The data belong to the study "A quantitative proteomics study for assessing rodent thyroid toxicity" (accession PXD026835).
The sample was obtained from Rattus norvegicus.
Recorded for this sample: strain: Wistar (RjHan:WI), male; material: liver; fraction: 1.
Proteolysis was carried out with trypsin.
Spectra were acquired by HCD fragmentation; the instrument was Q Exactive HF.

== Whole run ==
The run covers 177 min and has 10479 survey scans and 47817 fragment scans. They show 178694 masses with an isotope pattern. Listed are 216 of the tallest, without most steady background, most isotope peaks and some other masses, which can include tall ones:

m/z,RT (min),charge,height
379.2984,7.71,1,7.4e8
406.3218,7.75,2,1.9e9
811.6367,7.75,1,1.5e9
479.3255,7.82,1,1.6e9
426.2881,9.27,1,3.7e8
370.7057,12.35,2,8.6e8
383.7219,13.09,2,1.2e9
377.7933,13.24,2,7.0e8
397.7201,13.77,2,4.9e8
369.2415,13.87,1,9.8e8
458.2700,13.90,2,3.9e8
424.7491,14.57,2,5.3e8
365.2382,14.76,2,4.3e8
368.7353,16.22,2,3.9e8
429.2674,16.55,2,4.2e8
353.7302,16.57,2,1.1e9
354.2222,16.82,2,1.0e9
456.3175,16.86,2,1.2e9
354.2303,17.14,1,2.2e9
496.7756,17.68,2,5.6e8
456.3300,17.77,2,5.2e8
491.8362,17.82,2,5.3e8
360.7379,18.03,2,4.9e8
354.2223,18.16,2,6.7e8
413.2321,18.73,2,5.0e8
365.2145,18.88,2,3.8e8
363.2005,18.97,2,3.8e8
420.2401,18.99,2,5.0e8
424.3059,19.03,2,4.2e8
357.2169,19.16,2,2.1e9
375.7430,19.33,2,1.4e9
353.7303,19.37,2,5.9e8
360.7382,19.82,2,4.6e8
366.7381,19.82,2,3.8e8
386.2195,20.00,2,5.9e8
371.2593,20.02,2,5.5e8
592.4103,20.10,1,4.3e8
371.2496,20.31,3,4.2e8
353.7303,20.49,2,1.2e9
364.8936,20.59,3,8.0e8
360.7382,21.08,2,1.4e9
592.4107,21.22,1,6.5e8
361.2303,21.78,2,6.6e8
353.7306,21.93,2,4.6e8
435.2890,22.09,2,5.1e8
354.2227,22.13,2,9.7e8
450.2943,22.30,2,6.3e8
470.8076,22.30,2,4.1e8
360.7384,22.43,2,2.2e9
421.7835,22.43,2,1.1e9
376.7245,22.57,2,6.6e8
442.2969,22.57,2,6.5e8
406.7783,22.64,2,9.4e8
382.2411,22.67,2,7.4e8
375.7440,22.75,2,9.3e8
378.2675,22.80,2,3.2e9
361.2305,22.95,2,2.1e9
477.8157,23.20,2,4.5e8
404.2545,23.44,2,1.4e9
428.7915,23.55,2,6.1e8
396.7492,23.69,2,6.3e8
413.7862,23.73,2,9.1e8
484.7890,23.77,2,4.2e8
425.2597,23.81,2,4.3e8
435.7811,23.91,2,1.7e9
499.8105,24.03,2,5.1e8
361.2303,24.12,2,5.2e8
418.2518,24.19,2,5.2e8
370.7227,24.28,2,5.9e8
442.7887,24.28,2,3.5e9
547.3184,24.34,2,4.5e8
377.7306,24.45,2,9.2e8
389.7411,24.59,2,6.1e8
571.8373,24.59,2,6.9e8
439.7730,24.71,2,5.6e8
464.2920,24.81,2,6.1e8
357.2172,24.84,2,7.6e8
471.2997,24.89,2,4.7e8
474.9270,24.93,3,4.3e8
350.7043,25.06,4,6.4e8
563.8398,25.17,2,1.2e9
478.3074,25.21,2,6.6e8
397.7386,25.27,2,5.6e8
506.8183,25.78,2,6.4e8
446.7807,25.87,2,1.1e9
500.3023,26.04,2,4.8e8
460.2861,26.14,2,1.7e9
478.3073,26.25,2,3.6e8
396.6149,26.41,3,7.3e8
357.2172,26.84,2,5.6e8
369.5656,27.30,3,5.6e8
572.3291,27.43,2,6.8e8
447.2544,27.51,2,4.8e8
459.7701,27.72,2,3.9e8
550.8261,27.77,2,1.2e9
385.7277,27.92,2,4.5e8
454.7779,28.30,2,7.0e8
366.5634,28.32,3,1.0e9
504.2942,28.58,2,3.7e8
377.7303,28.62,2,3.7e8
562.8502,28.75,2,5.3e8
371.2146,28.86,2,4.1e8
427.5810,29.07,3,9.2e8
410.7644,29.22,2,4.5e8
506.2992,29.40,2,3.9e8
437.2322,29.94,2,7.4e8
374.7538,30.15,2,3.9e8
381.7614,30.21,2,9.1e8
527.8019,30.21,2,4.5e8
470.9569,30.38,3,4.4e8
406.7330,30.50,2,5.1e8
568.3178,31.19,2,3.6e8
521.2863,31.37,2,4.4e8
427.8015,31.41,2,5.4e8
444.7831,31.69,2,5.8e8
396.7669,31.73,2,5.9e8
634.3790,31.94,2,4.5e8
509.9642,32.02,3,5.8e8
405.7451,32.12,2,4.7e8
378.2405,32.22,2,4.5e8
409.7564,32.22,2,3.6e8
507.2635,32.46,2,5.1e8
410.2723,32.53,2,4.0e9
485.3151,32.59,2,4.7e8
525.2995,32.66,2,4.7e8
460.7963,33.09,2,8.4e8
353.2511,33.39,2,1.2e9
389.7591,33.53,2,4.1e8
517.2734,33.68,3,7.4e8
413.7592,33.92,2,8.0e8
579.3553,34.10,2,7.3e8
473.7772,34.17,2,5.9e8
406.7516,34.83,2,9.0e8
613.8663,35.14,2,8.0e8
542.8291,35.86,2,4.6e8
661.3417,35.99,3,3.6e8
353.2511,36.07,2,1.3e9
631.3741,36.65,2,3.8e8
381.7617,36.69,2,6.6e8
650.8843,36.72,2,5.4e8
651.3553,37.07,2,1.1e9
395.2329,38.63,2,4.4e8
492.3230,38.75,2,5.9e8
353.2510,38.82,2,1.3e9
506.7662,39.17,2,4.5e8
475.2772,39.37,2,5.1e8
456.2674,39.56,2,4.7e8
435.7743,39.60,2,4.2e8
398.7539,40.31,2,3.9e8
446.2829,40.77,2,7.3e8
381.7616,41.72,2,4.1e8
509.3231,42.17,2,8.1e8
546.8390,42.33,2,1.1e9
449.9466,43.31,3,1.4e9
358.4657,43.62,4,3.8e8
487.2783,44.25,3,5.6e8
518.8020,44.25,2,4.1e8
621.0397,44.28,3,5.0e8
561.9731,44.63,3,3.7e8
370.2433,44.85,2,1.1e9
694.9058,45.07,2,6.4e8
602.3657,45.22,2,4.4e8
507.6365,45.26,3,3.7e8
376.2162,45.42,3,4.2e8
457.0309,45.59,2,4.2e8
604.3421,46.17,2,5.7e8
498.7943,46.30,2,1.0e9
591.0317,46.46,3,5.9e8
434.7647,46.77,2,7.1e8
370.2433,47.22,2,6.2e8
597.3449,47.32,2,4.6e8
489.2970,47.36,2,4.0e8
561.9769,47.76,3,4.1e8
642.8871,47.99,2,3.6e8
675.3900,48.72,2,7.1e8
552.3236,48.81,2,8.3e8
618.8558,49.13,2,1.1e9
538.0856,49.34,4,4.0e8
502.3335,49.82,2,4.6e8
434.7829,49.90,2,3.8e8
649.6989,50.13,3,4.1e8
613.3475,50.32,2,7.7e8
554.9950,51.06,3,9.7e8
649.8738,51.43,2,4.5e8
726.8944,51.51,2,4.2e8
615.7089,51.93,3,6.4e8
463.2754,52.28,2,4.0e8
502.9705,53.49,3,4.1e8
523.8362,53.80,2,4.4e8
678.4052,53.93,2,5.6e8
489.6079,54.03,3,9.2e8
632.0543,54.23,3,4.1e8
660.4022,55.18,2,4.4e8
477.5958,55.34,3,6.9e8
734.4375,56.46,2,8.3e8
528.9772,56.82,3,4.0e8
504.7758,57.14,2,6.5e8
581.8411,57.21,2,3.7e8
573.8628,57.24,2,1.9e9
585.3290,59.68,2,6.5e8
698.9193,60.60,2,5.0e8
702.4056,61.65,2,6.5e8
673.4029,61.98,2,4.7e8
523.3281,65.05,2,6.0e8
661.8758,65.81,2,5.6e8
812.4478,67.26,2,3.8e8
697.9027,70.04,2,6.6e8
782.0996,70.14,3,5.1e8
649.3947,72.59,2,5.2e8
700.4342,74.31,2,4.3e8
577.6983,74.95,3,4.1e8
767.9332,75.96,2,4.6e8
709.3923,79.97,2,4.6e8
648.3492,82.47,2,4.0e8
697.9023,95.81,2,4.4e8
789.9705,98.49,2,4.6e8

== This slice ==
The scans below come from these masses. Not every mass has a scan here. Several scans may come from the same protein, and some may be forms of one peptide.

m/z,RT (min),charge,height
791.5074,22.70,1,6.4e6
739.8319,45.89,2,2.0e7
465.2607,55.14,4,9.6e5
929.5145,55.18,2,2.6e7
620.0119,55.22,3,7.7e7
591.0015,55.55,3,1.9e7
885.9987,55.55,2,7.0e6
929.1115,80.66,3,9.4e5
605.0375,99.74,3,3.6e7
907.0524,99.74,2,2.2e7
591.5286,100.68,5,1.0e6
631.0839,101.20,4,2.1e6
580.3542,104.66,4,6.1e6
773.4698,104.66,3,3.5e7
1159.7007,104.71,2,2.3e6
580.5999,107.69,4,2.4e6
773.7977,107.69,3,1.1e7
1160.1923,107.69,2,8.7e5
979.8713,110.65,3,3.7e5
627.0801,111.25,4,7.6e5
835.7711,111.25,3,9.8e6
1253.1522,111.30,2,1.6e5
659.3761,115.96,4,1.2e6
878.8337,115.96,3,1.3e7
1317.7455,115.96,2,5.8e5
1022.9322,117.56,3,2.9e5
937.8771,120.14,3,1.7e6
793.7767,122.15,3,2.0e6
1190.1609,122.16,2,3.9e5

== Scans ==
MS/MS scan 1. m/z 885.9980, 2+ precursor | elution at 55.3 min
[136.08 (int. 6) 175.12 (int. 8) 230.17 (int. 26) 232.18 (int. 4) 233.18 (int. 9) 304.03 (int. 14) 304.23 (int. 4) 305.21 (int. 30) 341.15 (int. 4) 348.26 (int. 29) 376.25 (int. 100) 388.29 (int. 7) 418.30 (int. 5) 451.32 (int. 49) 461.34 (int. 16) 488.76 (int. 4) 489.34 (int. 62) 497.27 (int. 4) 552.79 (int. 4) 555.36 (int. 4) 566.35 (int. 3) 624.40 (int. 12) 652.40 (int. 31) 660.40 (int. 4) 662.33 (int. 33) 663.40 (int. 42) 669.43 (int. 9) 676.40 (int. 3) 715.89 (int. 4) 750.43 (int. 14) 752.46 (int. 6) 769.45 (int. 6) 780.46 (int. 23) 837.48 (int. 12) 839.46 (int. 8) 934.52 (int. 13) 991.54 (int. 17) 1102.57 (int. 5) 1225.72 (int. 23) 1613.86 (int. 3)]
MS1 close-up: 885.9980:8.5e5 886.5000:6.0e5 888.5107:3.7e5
Likeliest peptide: (tmtpro)-AIYQGPSSPDK(tmtpro)
ID confidence: secure, 99%
Other contenders: none in contention
From: Catechol O-methyltransferase (Comt, P22734)
Peak assignments: {"y1 +K(tmtpro)": 451.32, "y2 +D": 566.35, "y3 +P": 663.40, "y4 +S": 750.43, "y7 +GPS": 991.54, "b1 +(tmtpro)-A": 376.25, "b2 +I": 489.34, "b3 +Y": 652.40, "b4 +Q": 780.46, "b5 +G": 837.48, "y8-NH3": 1102.57, "a1": 348.26, "a2": 461.34, "a3": 624.40, "a4": 752.46, "imm(Y)": 136.08, "whole tag": 305.21}

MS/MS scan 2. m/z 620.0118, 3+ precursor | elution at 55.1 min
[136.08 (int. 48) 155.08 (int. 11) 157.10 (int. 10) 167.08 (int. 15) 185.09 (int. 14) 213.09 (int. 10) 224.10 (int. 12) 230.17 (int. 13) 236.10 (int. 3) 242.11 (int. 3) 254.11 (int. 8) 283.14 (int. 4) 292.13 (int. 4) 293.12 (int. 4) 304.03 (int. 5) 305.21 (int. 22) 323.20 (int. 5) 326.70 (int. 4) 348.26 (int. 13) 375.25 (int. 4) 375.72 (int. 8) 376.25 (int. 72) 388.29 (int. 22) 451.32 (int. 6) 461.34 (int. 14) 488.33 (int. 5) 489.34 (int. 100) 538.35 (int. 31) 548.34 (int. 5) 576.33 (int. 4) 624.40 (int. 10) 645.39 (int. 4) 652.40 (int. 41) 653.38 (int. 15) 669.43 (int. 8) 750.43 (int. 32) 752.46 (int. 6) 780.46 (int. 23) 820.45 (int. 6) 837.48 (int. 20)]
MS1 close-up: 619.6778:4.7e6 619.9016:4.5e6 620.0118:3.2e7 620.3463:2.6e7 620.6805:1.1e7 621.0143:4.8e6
Against scan 1, this peptide measures about 87.03 Da heavier. Shared peaks include scan 1's b1, b2, b3, b4 and b5. Moved by the same mass: that scan's y1 to 538.35 (y2 here), y2 to 653.38 (y3 here), y3 to 750.43 (y4 here).
Likeliest peptide: (tmtpro)-AIYQGPSSPDK(tmtpro)S
ID confidence: secure, 99%
Other contenders: none in contention
From: Catechol O-methyltransferase (Comt, P22734)
Peak assignments: {"y2 +K(tmtpro)S": 538.35, "y3 +D": 653.38, "y4 +P": 750.43, "y4^2": 375.72, "b1 +(tmtpro)-A": 376.25, "b2 +I": 489.34, "b3 +Y": 652.40, "b4 +Q": 780.46, "b5 +G": 837.48, "b5-NH3": 820.45, "a1": 348.26, "a2": 461.34, "a3": 624.40, "a4": 752.46, "GP internal": 155.08, "PS-CO internal": 157.10, "PS-H2O internal": 167.08, "PS internal": 185.09, "PD internal": 213.09, "GPS-H2O internal": 224.10, "GPS internal": 242.11, "QGP internal": 283.14, "YQ internal": 292.13, "DK(tmtpro) internal": 548.34, "PDK(tmtpro) internal": 645.39, "imm(Y)": 136.08, "whole tag": 305.21}

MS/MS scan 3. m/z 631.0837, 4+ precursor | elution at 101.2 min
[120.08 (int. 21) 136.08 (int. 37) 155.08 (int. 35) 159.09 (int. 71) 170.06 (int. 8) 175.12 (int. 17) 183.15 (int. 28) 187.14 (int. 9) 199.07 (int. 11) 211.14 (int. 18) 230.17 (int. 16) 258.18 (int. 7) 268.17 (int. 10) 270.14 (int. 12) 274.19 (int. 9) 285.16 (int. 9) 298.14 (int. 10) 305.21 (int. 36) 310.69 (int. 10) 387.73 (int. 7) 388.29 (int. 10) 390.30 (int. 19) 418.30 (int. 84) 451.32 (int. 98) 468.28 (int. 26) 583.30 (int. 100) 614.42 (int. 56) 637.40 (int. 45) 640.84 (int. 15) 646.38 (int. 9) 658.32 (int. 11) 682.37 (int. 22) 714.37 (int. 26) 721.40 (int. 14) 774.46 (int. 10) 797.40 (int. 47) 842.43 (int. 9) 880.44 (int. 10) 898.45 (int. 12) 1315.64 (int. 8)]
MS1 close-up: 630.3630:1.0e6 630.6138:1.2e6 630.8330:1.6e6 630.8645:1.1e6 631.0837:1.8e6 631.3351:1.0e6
Likeliest peptide: (tmtpro)-YDVDTLDM(ox)VFLDHWK(tmtpro)
ID confidence: probable, 90%
Other contenders: none in contention
From: Catechol O-methyltransferase (Comt, P22734)
Peak assignments: {"y1 +K(tmtpro)": 451.32, "y2 +W": 637.40, "y3 +H": 774.46, "y3^2": 387.73, "b1 +(tmtpro)-Y": 468.28, "b2 +D": 583.30, "b3 +V": 682.37, "b4 +D": 797.40, "b5 +T": 898.45, "y2-NH3^2": 310.69, "b5-H2O": 880.44, "imm(F)": 120.08, "imm(Y)": 136.08, "imm(W)": 159.09, "whole tag": 305.21}

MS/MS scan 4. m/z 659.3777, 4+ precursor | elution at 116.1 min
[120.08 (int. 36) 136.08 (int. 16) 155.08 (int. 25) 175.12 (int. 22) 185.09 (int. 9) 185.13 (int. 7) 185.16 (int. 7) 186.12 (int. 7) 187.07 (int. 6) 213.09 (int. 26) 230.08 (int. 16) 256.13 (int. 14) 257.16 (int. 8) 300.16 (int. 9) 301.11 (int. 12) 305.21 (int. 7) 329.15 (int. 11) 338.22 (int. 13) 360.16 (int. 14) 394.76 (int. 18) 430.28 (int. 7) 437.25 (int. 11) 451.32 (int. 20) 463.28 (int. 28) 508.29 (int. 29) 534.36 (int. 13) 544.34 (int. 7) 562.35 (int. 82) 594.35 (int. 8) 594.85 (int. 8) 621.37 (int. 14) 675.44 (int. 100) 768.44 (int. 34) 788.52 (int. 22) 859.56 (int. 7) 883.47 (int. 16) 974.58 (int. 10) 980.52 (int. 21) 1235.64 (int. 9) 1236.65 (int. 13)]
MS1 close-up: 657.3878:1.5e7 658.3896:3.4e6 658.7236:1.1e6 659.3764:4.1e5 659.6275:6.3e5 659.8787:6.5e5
Likeliest peptide: (tmtpro)-GTVLLADNVIVPGTPDFLAYVR
ID confidence: secure, 99%
Other contenders: none in contention
From: Catechol O-methyltransferase (Comt, P22734)
Peak assignments: {"y1 +R": 175.12, "y3 +YV": 437.25, "y4 +A": 508.29, "y5 +L": 621.37, "y6 +F": 768.44, "y7 +D": 883.47, "y8 +P": 980.52, "y11 +PGT": 1235.64, "b2 +(tmtpro)-GT": 463.28, "b3 +V": 562.35, "b4 +L": 675.44, "b5 +L": 788.52, "b6 +A": 859.56, "b7 +D": 974.58, "y2-NH3": 257.16, "b3-H2O": 544.34, "a3": 534.36, "PG internal": 155.08, "PD-CO internal": 185.09, "LA internal": 185.13, "AD internal": 187.07, "PD internal": 213.09, "DN internal": 230.08, "PGT internal": 256.13, "LAD internal": 300.16, "ADN internal": 301.11, "DNV internal": 329.15, "PDF internal": 360.16, "imm(F)": 120.08, "imm(Y)": 136.08, "whole tag": 305.21, "y11+i": 1236.65}

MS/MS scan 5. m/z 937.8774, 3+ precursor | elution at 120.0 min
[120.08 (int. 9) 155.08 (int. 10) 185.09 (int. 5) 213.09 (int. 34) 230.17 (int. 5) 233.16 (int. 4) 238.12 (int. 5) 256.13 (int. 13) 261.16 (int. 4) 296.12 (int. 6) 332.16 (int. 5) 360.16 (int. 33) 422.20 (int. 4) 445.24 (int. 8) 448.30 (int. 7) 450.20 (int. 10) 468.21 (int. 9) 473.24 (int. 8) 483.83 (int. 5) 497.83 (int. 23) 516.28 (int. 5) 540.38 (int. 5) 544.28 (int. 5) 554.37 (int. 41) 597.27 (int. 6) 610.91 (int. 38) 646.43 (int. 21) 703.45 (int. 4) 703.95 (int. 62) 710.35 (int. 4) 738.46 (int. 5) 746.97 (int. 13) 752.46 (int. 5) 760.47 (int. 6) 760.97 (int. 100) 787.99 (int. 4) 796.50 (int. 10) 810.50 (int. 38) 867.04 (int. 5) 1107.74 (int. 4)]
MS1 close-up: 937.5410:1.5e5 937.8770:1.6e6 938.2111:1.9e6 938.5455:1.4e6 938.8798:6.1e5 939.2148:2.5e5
Likeliest peptide: (tmtpro)-K(tmtpro)GTVLLADNVIVPGTPDFLAY
ID confidence: probable, 90%
Other contenders: none in contention
From: Catechol O-methyltransferase (Comt, P22734)
Peak assignments: {"b3^2 +(tmtpro)-K(tmtpro)GT": 448.30, "b4^2 +V": 497.83, "b5 +L": 1107.74, "b5^2": 554.37, "b6^2 +L": 610.91, "b7^2 +A": 646.43, "b8^2 +D": 703.95, "b9^2 +N": 760.97, "b10^2 +V": 810.50, "b11^2 +I": 867.04, "b9-NH3^2": 752.46, "PG internal": 155.08, "PD-CO internal": 185.09, "PD internal": 213.09, "FL-CO internal": 233.16, "PGT-H2O internal": 238.12, "PGT internal": 256.13, "FL internal": 261.16, "PDF internal": 360.16, "PGTPD internal": 468.21, "PDFL internal": 473.24, "PDFLA internal": 544.28, "imm(F)": 120.08}

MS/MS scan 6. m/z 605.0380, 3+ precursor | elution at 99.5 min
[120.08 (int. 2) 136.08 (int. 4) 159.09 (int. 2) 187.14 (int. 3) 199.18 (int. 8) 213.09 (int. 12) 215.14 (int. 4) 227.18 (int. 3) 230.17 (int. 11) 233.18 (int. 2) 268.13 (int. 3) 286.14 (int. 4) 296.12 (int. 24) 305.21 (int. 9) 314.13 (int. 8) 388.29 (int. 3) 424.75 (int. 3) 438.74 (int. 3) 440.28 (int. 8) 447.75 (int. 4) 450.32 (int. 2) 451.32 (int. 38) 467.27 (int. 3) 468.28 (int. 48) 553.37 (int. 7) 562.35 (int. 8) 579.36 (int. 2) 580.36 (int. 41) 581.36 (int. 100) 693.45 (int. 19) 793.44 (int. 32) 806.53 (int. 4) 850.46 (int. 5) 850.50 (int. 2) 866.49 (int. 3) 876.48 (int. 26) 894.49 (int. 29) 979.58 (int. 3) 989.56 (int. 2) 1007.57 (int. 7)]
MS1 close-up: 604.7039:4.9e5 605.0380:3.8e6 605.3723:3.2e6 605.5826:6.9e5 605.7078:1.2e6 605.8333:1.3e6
Likeliest peptide: (tmtpro)-YLPDTLLLEK(tmtpro)
ID confidence: secure, 99%
Other contenders: none in contention
From: Catechol O-methyltransferase (Comt, P22734)
Peak assignments: {"y1 +K(tmtpro)": 451.32, "y2 +E": 580.36, "y3 +L": 693.45, "y4 +L": 806.53, "b1 +(tmtpro)-Y": 468.28, "b2 +L": 581.36, "b4 +PD": 793.44, "b5 +T": 894.49, "b6 +L": 1007.57, "y2-H2O": 562.35, "b5-H2O": 876.48, "b6-H2O": 989.56, "a1": 440.28, "a2": 553.37, "a5": 866.49, "a6": 979.58, "TL-CO internal": 187.14, "LL-CO internal": 199.18, "PD internal": 213.09, "TL internal": 215.14, "LL internal": 227.18, "PDT-H2O internal": 296.12, "PDT internal": 314.13, "imm(Y)": 136.08, "whole tag": 305.21}

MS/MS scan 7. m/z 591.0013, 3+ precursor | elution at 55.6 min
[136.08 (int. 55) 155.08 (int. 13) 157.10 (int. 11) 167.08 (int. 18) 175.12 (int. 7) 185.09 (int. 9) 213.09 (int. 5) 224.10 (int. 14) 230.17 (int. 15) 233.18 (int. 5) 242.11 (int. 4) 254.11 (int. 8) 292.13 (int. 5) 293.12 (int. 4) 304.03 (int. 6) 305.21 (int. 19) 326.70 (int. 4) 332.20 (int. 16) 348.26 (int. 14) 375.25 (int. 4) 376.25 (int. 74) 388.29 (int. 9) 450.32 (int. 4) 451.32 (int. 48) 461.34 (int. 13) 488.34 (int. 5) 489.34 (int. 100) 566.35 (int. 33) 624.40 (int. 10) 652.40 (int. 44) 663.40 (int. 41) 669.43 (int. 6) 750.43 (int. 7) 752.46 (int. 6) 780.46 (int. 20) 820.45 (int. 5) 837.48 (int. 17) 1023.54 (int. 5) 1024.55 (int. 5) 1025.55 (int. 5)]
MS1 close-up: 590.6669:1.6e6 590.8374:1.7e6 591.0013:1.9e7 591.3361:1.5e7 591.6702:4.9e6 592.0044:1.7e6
Same neutral mass as scan 1, in a different charge state and at about the same time. The peaks in common include scan 1's b2, b3, b4, b5, y1, y2, y3 and y4.
Likeliest peptide: (tmtpro)-AIYQGPSSPDK(tmtpro)
ID confidence: secure, 99%
Other contenders: none in contention
From: Catechol O-methyltransferase (Comt, P22734)
Peak assignments: {"y1 +K(tmtpro)": 451.32, "y2 +D": 566.35, "y3 +P": 663.40, "y3^2": 332.20, "y4 +S": 750.43, "b1 +(tmtpro)-A": 376.25, "b2 +I": 489.34, "b3 +Y": 652.40, "b4 +Q": 780.46, "b5 +G": 837.48, "b5-NH3": 820.45, "a1": 348.26, "a2": 461.34, "a3": 624.40, "a4": 752.46, "GP internal": 155.08, "PS-CO internal": 157.10, "PS-H2O internal": 167.08, "PS internal": 185.09, "PD internal": 213.09, "GPS-H2O internal": 224.10, "GPS internal": 242.11, "YQ internal": 292.13, "imm(Y)": 136.08, "whole tag": 305.21}

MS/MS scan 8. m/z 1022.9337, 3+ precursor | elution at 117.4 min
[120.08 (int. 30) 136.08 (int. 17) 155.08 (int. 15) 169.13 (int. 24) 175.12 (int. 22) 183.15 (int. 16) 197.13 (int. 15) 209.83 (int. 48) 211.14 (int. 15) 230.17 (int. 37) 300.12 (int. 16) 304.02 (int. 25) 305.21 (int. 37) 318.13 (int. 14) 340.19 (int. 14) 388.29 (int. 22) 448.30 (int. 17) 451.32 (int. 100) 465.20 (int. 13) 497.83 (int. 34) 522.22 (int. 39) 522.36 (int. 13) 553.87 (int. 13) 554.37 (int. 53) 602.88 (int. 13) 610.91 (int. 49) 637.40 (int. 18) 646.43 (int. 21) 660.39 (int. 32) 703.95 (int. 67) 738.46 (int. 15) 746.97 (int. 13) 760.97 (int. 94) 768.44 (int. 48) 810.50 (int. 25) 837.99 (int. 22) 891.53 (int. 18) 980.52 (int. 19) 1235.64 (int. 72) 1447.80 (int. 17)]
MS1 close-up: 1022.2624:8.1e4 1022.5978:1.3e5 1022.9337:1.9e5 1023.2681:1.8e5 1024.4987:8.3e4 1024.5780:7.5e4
Compared with scan 5, this peptide measures about 255.17 Da heavier. Recurring here: that scan's b3^2, b4^2, b5^2, b6^2, b7^2, b8^2, b9^2 and b10^2.
Likeliest peptide: (tmtpro)-K(tmtpro)GTVLLADNVIVPGTPDFLAYVR
ID confidence: secure, 99%
Other contenders: none in contention
From: Catechol O-methyltransferase (Comt, P22734)
Peak assignments: {"y1 +R": 175.12, "y6": 768.44, "y8 +PD": 980.52, "y11 +PGT": 1235.64, "y13 +IV": 1447.80, "b3^2 +(tmtpro)-K(tmtpro)GT": 448.30, "b4^2 +V": 497.83, "b5^2 +L": 554.37, "b6^2 +L": 610.91, "b7^2 +A": 646.43, "b8^2 +D": 703.95, "b9^2 +N": 760.97, "b10^2 +V": 810.50, "PG internal": 155.08, "VP-CO internal": 169.13, "VP internal": 197.13, "imm(F)": 120.08, "imm(Y)": 136.08, "whole tag": 305.21}

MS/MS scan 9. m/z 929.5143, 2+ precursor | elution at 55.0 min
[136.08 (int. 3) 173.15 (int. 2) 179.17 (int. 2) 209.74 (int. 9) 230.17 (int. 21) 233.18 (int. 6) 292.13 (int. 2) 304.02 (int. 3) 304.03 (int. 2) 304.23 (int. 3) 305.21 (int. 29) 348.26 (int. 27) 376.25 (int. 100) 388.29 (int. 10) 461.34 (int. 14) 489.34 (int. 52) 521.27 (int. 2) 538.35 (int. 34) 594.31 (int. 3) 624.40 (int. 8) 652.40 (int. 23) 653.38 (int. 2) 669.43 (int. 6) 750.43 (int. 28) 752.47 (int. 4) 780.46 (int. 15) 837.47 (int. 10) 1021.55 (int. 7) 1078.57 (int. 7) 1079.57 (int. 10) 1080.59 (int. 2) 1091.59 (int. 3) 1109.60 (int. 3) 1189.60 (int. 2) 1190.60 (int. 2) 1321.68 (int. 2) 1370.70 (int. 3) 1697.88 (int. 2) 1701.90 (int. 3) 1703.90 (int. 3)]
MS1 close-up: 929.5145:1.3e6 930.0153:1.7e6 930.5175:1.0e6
Same neutral mass as scan 2, in a different charge state and at about the same time. The peaks in common include scan 2's b1, b2, b3, b4, y2, y3 and y4.
Likeliest peptide: (tmtpro)-AIYQGPSSPDK(tmtpro)S
ID confidence: secure, 99%
Other contenders: none in contention
From: Catechol O-methyltransferase (Comt, P22734)
Peak assignments: {"y2 +K(tmtpro)S": 538.35, "y3 +D": 653.38, "y4 +P": 750.43, "y8": 1078.57, "b1 +(tmtpro)-A": 376.25, "b2 +I": 489.34, "b3 +Y": 652.40, "b4 +Q": 780.46, "y9-NH3": 1189.60, "a1": 348.26, "a2": 461.34, "a3": 624.40, "a4": 752.47, "YQ internal": 292.13, "imm(Y)": 136.08, "whole tag": 305.21, "y9-NH3+i": 1190.60}

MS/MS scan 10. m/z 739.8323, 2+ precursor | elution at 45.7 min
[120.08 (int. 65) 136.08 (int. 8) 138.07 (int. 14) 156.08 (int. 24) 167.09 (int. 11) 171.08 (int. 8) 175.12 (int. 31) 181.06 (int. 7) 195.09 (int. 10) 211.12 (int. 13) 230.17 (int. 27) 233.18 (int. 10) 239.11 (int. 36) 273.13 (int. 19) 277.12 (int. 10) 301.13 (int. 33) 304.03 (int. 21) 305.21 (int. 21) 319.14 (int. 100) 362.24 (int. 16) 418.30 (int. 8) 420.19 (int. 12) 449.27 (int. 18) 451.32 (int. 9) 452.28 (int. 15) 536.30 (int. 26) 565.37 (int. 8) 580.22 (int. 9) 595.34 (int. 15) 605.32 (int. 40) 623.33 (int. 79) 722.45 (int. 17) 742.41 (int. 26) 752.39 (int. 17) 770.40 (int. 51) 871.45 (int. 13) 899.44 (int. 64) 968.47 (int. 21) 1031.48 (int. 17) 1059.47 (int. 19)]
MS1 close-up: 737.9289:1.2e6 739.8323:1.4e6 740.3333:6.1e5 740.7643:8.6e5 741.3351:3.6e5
Likeliest peptide: (tmtpro)-GSSSFEC(cam)THY
ID confidence: secure, 99%
Other contenders: none in contention
From: Catechol O-methyltransferase (Comt, P22734)
Peak assignments: {"y2 +HY": 319.14, "y3 +T": 420.19, "y4 +C(cam)": 580.22, "b1 +(tmtpro)-G": 362.24, "b2 +S": 449.27, "b3 +S": 536.30, "b4 +S": 623.33, "b5 +F": 770.40, "b6 +E": 899.44, "b7 +C(cam)": 1059.47, "y2-H2O": 301.13, "b4-H2O": 605.32, "b5-H2O": 752.39, "a4": 595.34, "a5": 742.41, "a6": 871.45, "a7": 1031.48, "TH-CO internal": 211.12, "TH internal": 239.11, "FE internal": 277.12, "imm(F)": 120.08, "imm(Y)": 136.08, "whole tag": 305.21}

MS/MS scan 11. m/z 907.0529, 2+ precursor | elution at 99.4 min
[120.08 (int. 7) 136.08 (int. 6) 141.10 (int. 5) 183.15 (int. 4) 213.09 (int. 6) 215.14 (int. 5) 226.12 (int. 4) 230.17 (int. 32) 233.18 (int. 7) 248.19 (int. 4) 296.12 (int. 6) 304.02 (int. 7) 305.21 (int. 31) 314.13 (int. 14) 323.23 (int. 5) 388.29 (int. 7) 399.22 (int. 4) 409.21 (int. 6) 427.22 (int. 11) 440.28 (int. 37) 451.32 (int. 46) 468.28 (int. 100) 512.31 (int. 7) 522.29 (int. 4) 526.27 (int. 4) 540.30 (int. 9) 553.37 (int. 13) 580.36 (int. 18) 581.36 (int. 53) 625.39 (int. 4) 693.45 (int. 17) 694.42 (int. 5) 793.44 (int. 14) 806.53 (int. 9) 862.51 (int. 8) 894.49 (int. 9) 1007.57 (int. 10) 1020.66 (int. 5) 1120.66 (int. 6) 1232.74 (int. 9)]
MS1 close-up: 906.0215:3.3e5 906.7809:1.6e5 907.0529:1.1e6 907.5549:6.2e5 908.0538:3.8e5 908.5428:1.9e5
Same neutral mass as scan 6, in a different charge state and at about the same time. Recurring here: that scan's b2, b4, b5, b6, y1, y2, y3 and y4.
Likeliest peptide: (tmtpro)-YLPDTLLLEK(tmtpro)
ID confidence: secure, 99%
Other contenders: none in contention
From: Catechol O-methyltransferase (Comt, P22734)
Peak assignments: {"y1 +K(tmtpro)": 451.32, "y2 +E": 580.36, "y3 +L": 693.45, "y4 +L": 806.53, "y6 +TL": 1020.66, "y8 +PD": 1232.74, "b1 +(tmtpro)-Y": 468.28, "b2 +L": 581.36, "b4 +PD": 793.44, "b5 +T": 894.49, "b6 +L": 1007.57, "b7 +L": 1120.66, "a1": 440.28, "a2": 553.37, "PD internal": 213.09, "TL internal": 215.14, "PDT-H2O internal": 296.12, "PDT internal": 314.13, "LPDT internal": 427.22, "PDTLL internal": 540.30, "imm(Y)": 136.08, "whole tag": 305.21}

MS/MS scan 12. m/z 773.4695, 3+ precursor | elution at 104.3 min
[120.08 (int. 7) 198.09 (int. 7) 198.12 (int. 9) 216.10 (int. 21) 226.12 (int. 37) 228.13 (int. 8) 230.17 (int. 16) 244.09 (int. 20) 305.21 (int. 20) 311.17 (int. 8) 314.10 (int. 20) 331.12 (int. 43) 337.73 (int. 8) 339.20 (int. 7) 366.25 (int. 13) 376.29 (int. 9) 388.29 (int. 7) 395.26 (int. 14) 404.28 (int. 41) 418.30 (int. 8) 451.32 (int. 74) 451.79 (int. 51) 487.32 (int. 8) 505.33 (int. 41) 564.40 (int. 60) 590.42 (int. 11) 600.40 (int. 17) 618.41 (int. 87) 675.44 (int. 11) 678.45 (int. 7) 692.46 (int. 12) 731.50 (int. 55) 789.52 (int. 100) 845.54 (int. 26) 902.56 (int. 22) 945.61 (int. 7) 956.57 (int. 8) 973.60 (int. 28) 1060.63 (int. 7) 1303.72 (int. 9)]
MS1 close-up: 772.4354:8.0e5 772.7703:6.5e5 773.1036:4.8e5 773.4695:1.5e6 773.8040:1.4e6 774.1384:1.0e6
Likeliest peptide: (tmtpro)-VTILNGASQDLIPQLK(tmtpro)
ID confidence: secure, 99%
Other contenders: none in contention
From: Catechol O-methyltransferase (Comt, P22734)
Peak assignments: {"y1 +K(tmtpro)": 451.32, "y2 +L": 564.40, "y3 +Q": 692.46, "y4 +P": 789.52, "y4^2": 395.26, "b1 +(tmtpro)-V": 404.28, "b2 +T": 505.33, "b3 +I": 618.41, "b4 +L": 731.50, "b5 +N": 845.54, "b6 +G": 902.56, "b7 +A": 973.60, "b8 +S": 1060.63, "b10 +QD": 1303.72, "y3-NH3": 675.44, "b2-H2O": 487.32, "b3-H2O": 600.40, "b7-NH3": 956.57, "a1": 376.29, "a3": 590.42, "a7": 945.61, "SQ-H2O internal": 198.09, "PQ-CO internal": 198.12, "SQ internal": 216.10, "PQ internal": 226.12, "LN internal": 228.13, "QD internal": 244.09, "SQD internal": 331.12, "IPQ internal": 339.20, "whole tag": 305.21}

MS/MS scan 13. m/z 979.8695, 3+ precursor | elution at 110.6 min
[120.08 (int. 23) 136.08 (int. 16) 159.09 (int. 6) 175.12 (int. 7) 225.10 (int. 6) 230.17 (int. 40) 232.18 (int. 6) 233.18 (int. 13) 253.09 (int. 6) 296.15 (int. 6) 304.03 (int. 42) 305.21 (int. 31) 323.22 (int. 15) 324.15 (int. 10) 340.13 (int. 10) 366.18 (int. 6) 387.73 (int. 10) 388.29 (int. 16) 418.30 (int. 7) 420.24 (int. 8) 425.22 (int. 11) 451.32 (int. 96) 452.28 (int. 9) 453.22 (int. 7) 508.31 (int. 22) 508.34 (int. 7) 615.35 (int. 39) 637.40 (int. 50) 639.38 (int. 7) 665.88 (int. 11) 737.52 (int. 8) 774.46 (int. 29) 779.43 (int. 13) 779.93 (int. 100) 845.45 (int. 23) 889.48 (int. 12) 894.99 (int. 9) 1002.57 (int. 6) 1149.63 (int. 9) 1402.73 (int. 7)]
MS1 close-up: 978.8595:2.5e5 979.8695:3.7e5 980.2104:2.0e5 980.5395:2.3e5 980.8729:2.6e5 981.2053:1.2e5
Compared with scan 3, this peptide measures about 416.28 Da heavier. Shared peaks include that scan's y1, y2, y3 and y3^2.
Likeliest peptide: (tmtpro)-K(tmtpro)YDVDTLDMVFLDHWK(tmtpro)
ID confidence: secure, 99%
Other contenders: none in contention
From: Catechol O-methyltransferase (Comt, P22734)
Peak assignments: {"y1 +K(tmtpro)": 451.32, "y2 +W": 637.40, "y3 +H": 774.46, "y3^2": 387.73, "y4 +D": 889.48, "y5 +L": 1002.57, "y6 +F": 1149.63, "b1 +(tmtpro)-K(tmtpro)": 737.52, "b3^2 +YD": 508.31, "b5^2 +VD": 615.35, "b6^2 +T": 665.88, "b8^2 +LD": 779.93, "b9^2 +M": 845.45, "b10^2 +V": 894.99, "DH-CO internal": 225.10, "DH internal": 253.09, "HW-CO internal": 296.15, "HW internal": 324.15, "LDH internal": 366.18, "imm(F)": 120.08, "imm(Y)": 136.08, "imm(W)": 159.09, "whole tag": 305.21}

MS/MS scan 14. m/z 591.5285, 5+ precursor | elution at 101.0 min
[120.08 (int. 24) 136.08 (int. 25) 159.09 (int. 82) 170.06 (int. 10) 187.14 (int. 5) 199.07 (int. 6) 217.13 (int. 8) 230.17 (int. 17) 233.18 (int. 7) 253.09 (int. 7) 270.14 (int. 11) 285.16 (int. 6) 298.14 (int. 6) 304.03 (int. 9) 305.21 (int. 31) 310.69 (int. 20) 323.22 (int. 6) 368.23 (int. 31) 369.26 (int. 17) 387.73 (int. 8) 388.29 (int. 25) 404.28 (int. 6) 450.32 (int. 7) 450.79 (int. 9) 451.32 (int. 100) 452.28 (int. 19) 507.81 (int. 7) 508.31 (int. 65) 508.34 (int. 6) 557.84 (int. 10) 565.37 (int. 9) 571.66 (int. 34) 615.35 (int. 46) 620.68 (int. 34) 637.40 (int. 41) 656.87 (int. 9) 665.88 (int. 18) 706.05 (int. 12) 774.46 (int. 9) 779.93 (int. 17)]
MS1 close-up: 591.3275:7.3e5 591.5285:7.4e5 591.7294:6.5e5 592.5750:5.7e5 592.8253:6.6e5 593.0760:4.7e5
Compared with scan 13, this peptide measures about 16.02 Da heavier. Recurring here: scan 13's b3^2, b5^2, b6^2, b8^2, y1, y2, y3 and y3^2.
Likeliest peptide: (tmtpro)-K(tmtpro)YDVDTLDM(ox)VFLDHWK(tmtpro)
ID confidence: probable, 90%
Other contenders: none in contention
From: Catechol O-methyltransferase (Comt, P22734)
Peak assignments: {"y1 +K(tmtpro)": 451.32, "y2 +W": 637.40, "y3 +H": 774.46, "y3^2": 387.73, "b1^2 +(tmtpro)-K(tmtpro)": 369.26, "b2^2 +Y": 450.79, "b3^2 +D": 508.31, "b4^2 +V": 557.84, "b5^2 +D": 615.35, "b6^2 +T": 665.88, "b8^2 +LD": 779.93, "y2-NH3^2": 310.69, "b6-H2O^2": 656.87, "DH internal": 253.09, "imm(F)": 120.08, "imm(Y)": 136.08, "imm(W)": 159.09, "whole tag": 305.21}

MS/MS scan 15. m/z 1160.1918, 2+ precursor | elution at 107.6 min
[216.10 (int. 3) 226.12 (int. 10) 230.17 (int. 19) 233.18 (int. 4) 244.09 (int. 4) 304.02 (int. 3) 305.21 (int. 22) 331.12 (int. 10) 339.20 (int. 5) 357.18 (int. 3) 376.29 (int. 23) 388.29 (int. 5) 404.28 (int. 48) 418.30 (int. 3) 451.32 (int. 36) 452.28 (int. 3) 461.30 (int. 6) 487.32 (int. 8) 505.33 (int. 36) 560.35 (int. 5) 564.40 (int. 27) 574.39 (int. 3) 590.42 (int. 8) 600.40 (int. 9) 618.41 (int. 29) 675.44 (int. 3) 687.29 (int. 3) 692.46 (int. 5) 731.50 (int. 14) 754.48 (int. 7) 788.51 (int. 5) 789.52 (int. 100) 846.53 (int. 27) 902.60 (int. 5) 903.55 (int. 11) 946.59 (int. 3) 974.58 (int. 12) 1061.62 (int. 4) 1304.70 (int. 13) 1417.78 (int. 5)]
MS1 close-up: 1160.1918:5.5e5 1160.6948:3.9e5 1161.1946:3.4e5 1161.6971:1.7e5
Against scan 12, the neutral mass is about 0.98 Da heavier. Recurring here: scan 12's b1, b2, b3, b4, y1, y2, y3 and y4. Shifted by that mass: scan 12's b5 to 846.53, b6 to 903.55, b7 to 974.58, b8 to 1061.62, b10 to 1304.70.
Likeliest peptide: (tmtpro)-VTILN(deam)GASQDLIPQLK(tmtpro)
ID confidence: secure, 99%
Other contenders: none in contention
From: Catechol O-methyltransferase (Comt, P22734)
Peak assignments: {"y1 +K(tmtpro)": 451.32, "y2 +L": 564.40, "y3 +Q": 692.46, "y4 +P": 789.52, "y5 +I": 902.60, "b1 +(tmtpro)-V": 404.28, "b2 +T": 505.33, "b3 +I": 618.41, "b4 +L": 731.50, "b5 +N(deam)": 846.53, "b6 +G": 903.55, "b7 +A": 974.58, "b8 +S": 1061.62, "b10 +QD": 1304.70, "b11 +L": 1417.78, "y3-NH3": 675.44, "b2-H2O": 487.32, "b3-H2O": 600.40, "a1": 376.29, "a3": 590.42, "a7": 946.59, "SQ internal": 216.10, "PQ internal": 226.12, "QD internal": 244.09, "SQD internal": 331.12, "IPQ internal": 339.20, "QDL internal": 357.18, "whole tag": 305.21}

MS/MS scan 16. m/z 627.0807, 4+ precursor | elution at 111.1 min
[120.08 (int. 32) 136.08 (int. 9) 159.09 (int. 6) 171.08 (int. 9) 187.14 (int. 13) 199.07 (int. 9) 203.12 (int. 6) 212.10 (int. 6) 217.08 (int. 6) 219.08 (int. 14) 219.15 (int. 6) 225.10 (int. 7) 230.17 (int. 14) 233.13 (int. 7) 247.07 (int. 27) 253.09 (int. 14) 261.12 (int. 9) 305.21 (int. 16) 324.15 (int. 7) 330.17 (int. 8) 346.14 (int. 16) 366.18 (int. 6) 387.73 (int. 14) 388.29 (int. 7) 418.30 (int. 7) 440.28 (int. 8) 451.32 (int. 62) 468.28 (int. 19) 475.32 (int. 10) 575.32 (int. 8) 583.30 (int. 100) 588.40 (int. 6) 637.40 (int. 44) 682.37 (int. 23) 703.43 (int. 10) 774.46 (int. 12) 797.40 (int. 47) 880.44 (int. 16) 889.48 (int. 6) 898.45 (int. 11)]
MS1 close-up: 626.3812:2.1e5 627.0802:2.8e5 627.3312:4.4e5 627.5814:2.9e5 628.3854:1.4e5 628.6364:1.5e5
Compared with scan 3, the neutral mass is about 16.01 Da lighter. The peaks in common include scan 3's b2, b3, b4, b5, y1, y2, y3 and y3^2.
Likeliest peptide: (tmtpro)-YDVDTLDMVFLDHWK(tmtpro)
ID confidence: secure, 99%
Other contenders: none in contention
From: Catechol O-methyltransferase (Comt, P22734)
Peak assignments: {"y1 +K(tmtpro)": 451.32, "y2 +W": 637.40, "y3 +H": 774.46, "y3^2": 387.73, "y4 +D": 889.48, "y6^2 +FL": 575.32, "b1 +(tmtpro)-Y": 468.28, "b2 +D": 583.30, "b3 +V": 682.37, "b4 +D": 797.40, "b5 +T": 898.45, "b5-H2O": 880.44, "a1": 440.28, "DT-H2O internal": 199.07, "DT internal": 217.08, "DM-CO internal": 219.08, "DH-CO internal": 225.10, "DM internal": 247.07, "DH internal": 253.09, "HW internal": 324.15, "DTL internal": 330.17, "DMV internal": 346.14, "LDH internal": 366.18, "imm(F)": 120.08, "imm(Y)": 136.08, "imm(W)": 159.09, "whole tag": 305.21}

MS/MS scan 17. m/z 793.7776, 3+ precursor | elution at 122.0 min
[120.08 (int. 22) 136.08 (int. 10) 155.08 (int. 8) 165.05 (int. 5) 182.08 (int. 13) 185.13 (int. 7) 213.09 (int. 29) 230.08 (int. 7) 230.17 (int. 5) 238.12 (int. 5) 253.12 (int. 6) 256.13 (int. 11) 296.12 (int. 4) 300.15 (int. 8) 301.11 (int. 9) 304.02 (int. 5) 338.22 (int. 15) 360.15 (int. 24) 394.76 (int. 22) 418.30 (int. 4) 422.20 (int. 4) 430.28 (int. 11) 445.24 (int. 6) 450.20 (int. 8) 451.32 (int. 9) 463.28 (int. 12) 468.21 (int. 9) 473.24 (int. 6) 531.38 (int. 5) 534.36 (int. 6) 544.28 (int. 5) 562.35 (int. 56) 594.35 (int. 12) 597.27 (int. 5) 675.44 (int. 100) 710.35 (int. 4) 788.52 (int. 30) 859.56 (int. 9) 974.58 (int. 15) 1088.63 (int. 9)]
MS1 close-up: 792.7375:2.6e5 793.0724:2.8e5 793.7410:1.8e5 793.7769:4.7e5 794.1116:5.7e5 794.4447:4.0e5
Relative to scan 4, the neutral mass is about 255.17 Da lighter. The peaks in common include scan 4's b2, b3, b4, b5, b6 and b7. Shifted by that mass: that scan's y3 to 182.08 (y1 here), y4 to 253.12 (y2 here).
Likeliest peptide: (tmtpro)-GTVLLADNVIVPGTPDFLAY
ID confidence: probable, 90%
Other contenders: none in contention
From: Catechol O-methyltransferase (Comt, P22734)
Peak assignments: {"y1 +Y": 182.08, "y2 +A": 253.12, "b2 +(tmtpro)-GT": 463.28, "b3 +V": 562.35, "b4 +L": 675.44, "b5 +L": 788.52, "b6 +A": 859.56, "b7 +D": 974.58, "b8 +N": 1088.63, "a3": 534.36, "PG internal": 155.08, "LA internal": 185.13, "PD internal": 213.09, "DN internal": 230.08, "PGT-H2O internal": 238.12, "PGT internal": 256.13, "LAD internal": 300.15, "ADN internal": 301.11, "PDF internal": 360.15, "PGTPD internal": 468.21, "PDFL internal": 473.24, "PDFLA internal": 544.28, "imm(F)": 120.08, "imm(Y)": 136.08}

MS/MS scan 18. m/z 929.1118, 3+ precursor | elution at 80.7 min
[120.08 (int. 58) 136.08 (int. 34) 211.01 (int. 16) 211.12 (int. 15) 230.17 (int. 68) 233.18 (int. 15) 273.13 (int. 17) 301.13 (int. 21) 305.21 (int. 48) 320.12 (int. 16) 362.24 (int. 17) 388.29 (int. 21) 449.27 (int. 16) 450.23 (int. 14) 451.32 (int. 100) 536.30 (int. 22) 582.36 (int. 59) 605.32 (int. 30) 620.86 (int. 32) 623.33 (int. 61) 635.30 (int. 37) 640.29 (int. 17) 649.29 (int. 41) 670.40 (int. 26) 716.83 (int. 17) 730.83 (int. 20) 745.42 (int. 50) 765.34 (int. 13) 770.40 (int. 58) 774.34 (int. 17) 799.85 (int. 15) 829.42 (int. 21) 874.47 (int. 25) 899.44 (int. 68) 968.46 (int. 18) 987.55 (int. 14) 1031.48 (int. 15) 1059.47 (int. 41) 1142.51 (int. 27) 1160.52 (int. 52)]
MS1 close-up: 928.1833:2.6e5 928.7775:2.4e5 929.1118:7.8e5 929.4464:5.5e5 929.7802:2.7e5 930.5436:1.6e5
Likeliest peptide: (tmtpro)-GSSSFEC(cam)THYSSYLEYMK(tmtpro) selected as M+1
ID confidence: secure, 99%
Other contenders: none in contention
From: Catechol O-methyltransferase (Comt, P22734)
Peak assignments: {"y1 +K(tmtpro)": 451.32, "y2 +M": 582.36, "y3 +Y": 745.42, "y4 +E": 874.47, "y5 +L": 987.55, "b1 +(tmtpro)-G": 362.24, "b2 +S": 449.27, "b3 +S": 536.30, "b4 +S": 623.33, "b5 +F": 770.40, "b6 +E": 899.44, "b7 +C(cam)": 1059.47, "b8 +T": 1160.52, "b9^2 +H": 649.29, "b10^2 +Y": 730.83, "b11^2 +S": 774.34, "b4-H2O": 605.32, "b8-H2O": 1142.51, "b9-H2O^2": 640.29, "b11-H2O^2": 765.34, "a7": 1031.48, "HY-CO internal": 273.13, "HY internal": 301.13, "imm(F)": 120.08, "imm(Y)": 136.08, "whole tag": 305.21}

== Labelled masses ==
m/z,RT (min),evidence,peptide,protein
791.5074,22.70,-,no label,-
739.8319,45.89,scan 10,(tmtpro)-GSSSFEC(cam)THY,Comt
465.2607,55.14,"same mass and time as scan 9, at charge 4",(tmtpro)-AIYQGPSSPDK(tmtpro)S,Comt
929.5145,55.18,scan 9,(tmtpro)-AIYQGPSSPDK(tmtpro)S,Comt
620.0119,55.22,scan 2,(tmtpro)-AIYQGPSSPDK(tmtpro)S,Comt
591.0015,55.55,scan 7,(tmtpro)-AIYQGPSSPDK(tmtpro),Comt
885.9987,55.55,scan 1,(tmtpro)-AIYQGPSSPDK(tmtpro),Comt
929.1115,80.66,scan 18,(tmtpro)-GSSSFEC(cam)THYSSYLEYMK(tmtpro) selected as M+1,Comt
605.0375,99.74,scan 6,(tmtpro)-YLPDTLLLEK(tmtpro),Comt
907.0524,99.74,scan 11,(tmtpro)-YLPDTLLLEK(tmtpro),Comt
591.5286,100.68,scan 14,(tmtpro)-K(tmtpro)YDVDTLDM(ox)VFLDHWK(tmtpro),Comt
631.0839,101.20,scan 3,(tmtpro)-YDVDTLDM(ox)VFLDHWK(tmtpro),Comt
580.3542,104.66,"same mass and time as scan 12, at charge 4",(tmtpro)-VTILNGASQDLIPQLK(tmtpro),Comt
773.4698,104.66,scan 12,(tmtpro)-VTILNGASQDLIPQLK(tmtpro),Comt
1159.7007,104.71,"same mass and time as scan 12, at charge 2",(tmtpro)-VTILNGASQDLIPQLK(tmtpro),Comt
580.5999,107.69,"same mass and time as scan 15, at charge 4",(tmtpro)-VTILN(deam)GASQDLIPQLK(tmtpro),Comt
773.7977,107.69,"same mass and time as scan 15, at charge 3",(tmtpro)-VTILN(deam)GASQDLIPQLK(tmtpro),Comt
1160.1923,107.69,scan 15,(tmtpro)-VTILN(deam)GASQDLIPQLK(tmtpro),Comt
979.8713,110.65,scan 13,(tmtpro)-K(tmtpro)YDVDTLDMVFLDHWK(tmtpro),Comt
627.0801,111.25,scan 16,(tmtpro)-YDVDTLDMVFLDHWK(tmtpro),Comt
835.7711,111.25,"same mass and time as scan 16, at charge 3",(tmtpro)-YDVDTLDMVFLDHWK(tmtpro),Comt
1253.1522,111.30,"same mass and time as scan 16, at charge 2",(tmtpro)-YDVDTLDMVFLDHWK(tmtpro),Comt
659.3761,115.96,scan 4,(tmtpro)-GTVLLADNVIVPGTPDFLAYVR,Comt
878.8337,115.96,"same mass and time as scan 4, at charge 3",(tmtpro)-GTVLLADNVIVPGTPDFLAYVR,Comt
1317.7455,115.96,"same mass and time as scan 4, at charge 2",(tmtpro)-GTVLLADNVIVPGTPDFLAYVR,Comt
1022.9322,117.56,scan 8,(tmtpro)-K(tmtpro)GTVLLADNVIVPGTPDFLAYVR,Comt
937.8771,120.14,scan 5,(tmtpro)-K(tmtpro)GTVLLADNVIVPGTPDFLAY,Comt
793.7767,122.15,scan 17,(tmtpro)-GTVLLADNVIVPGTPDFLAY,Comt
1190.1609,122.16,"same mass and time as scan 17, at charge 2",(tmtpro)-GTVLLADNVIVPGTPDFLAY,Comt

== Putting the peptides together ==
- Scans 1, 2, 3, 4, 5, 6, 7, 8, 9, 10, 11, 12, 13, 14, 15, 16, 17 and 18: 12 peptides of Catechol O-methyltransferase (Comt, P22734). These scans cover residues 155-170, 172-187, 190-199, 205-245 and 253-264 of its 264 residues.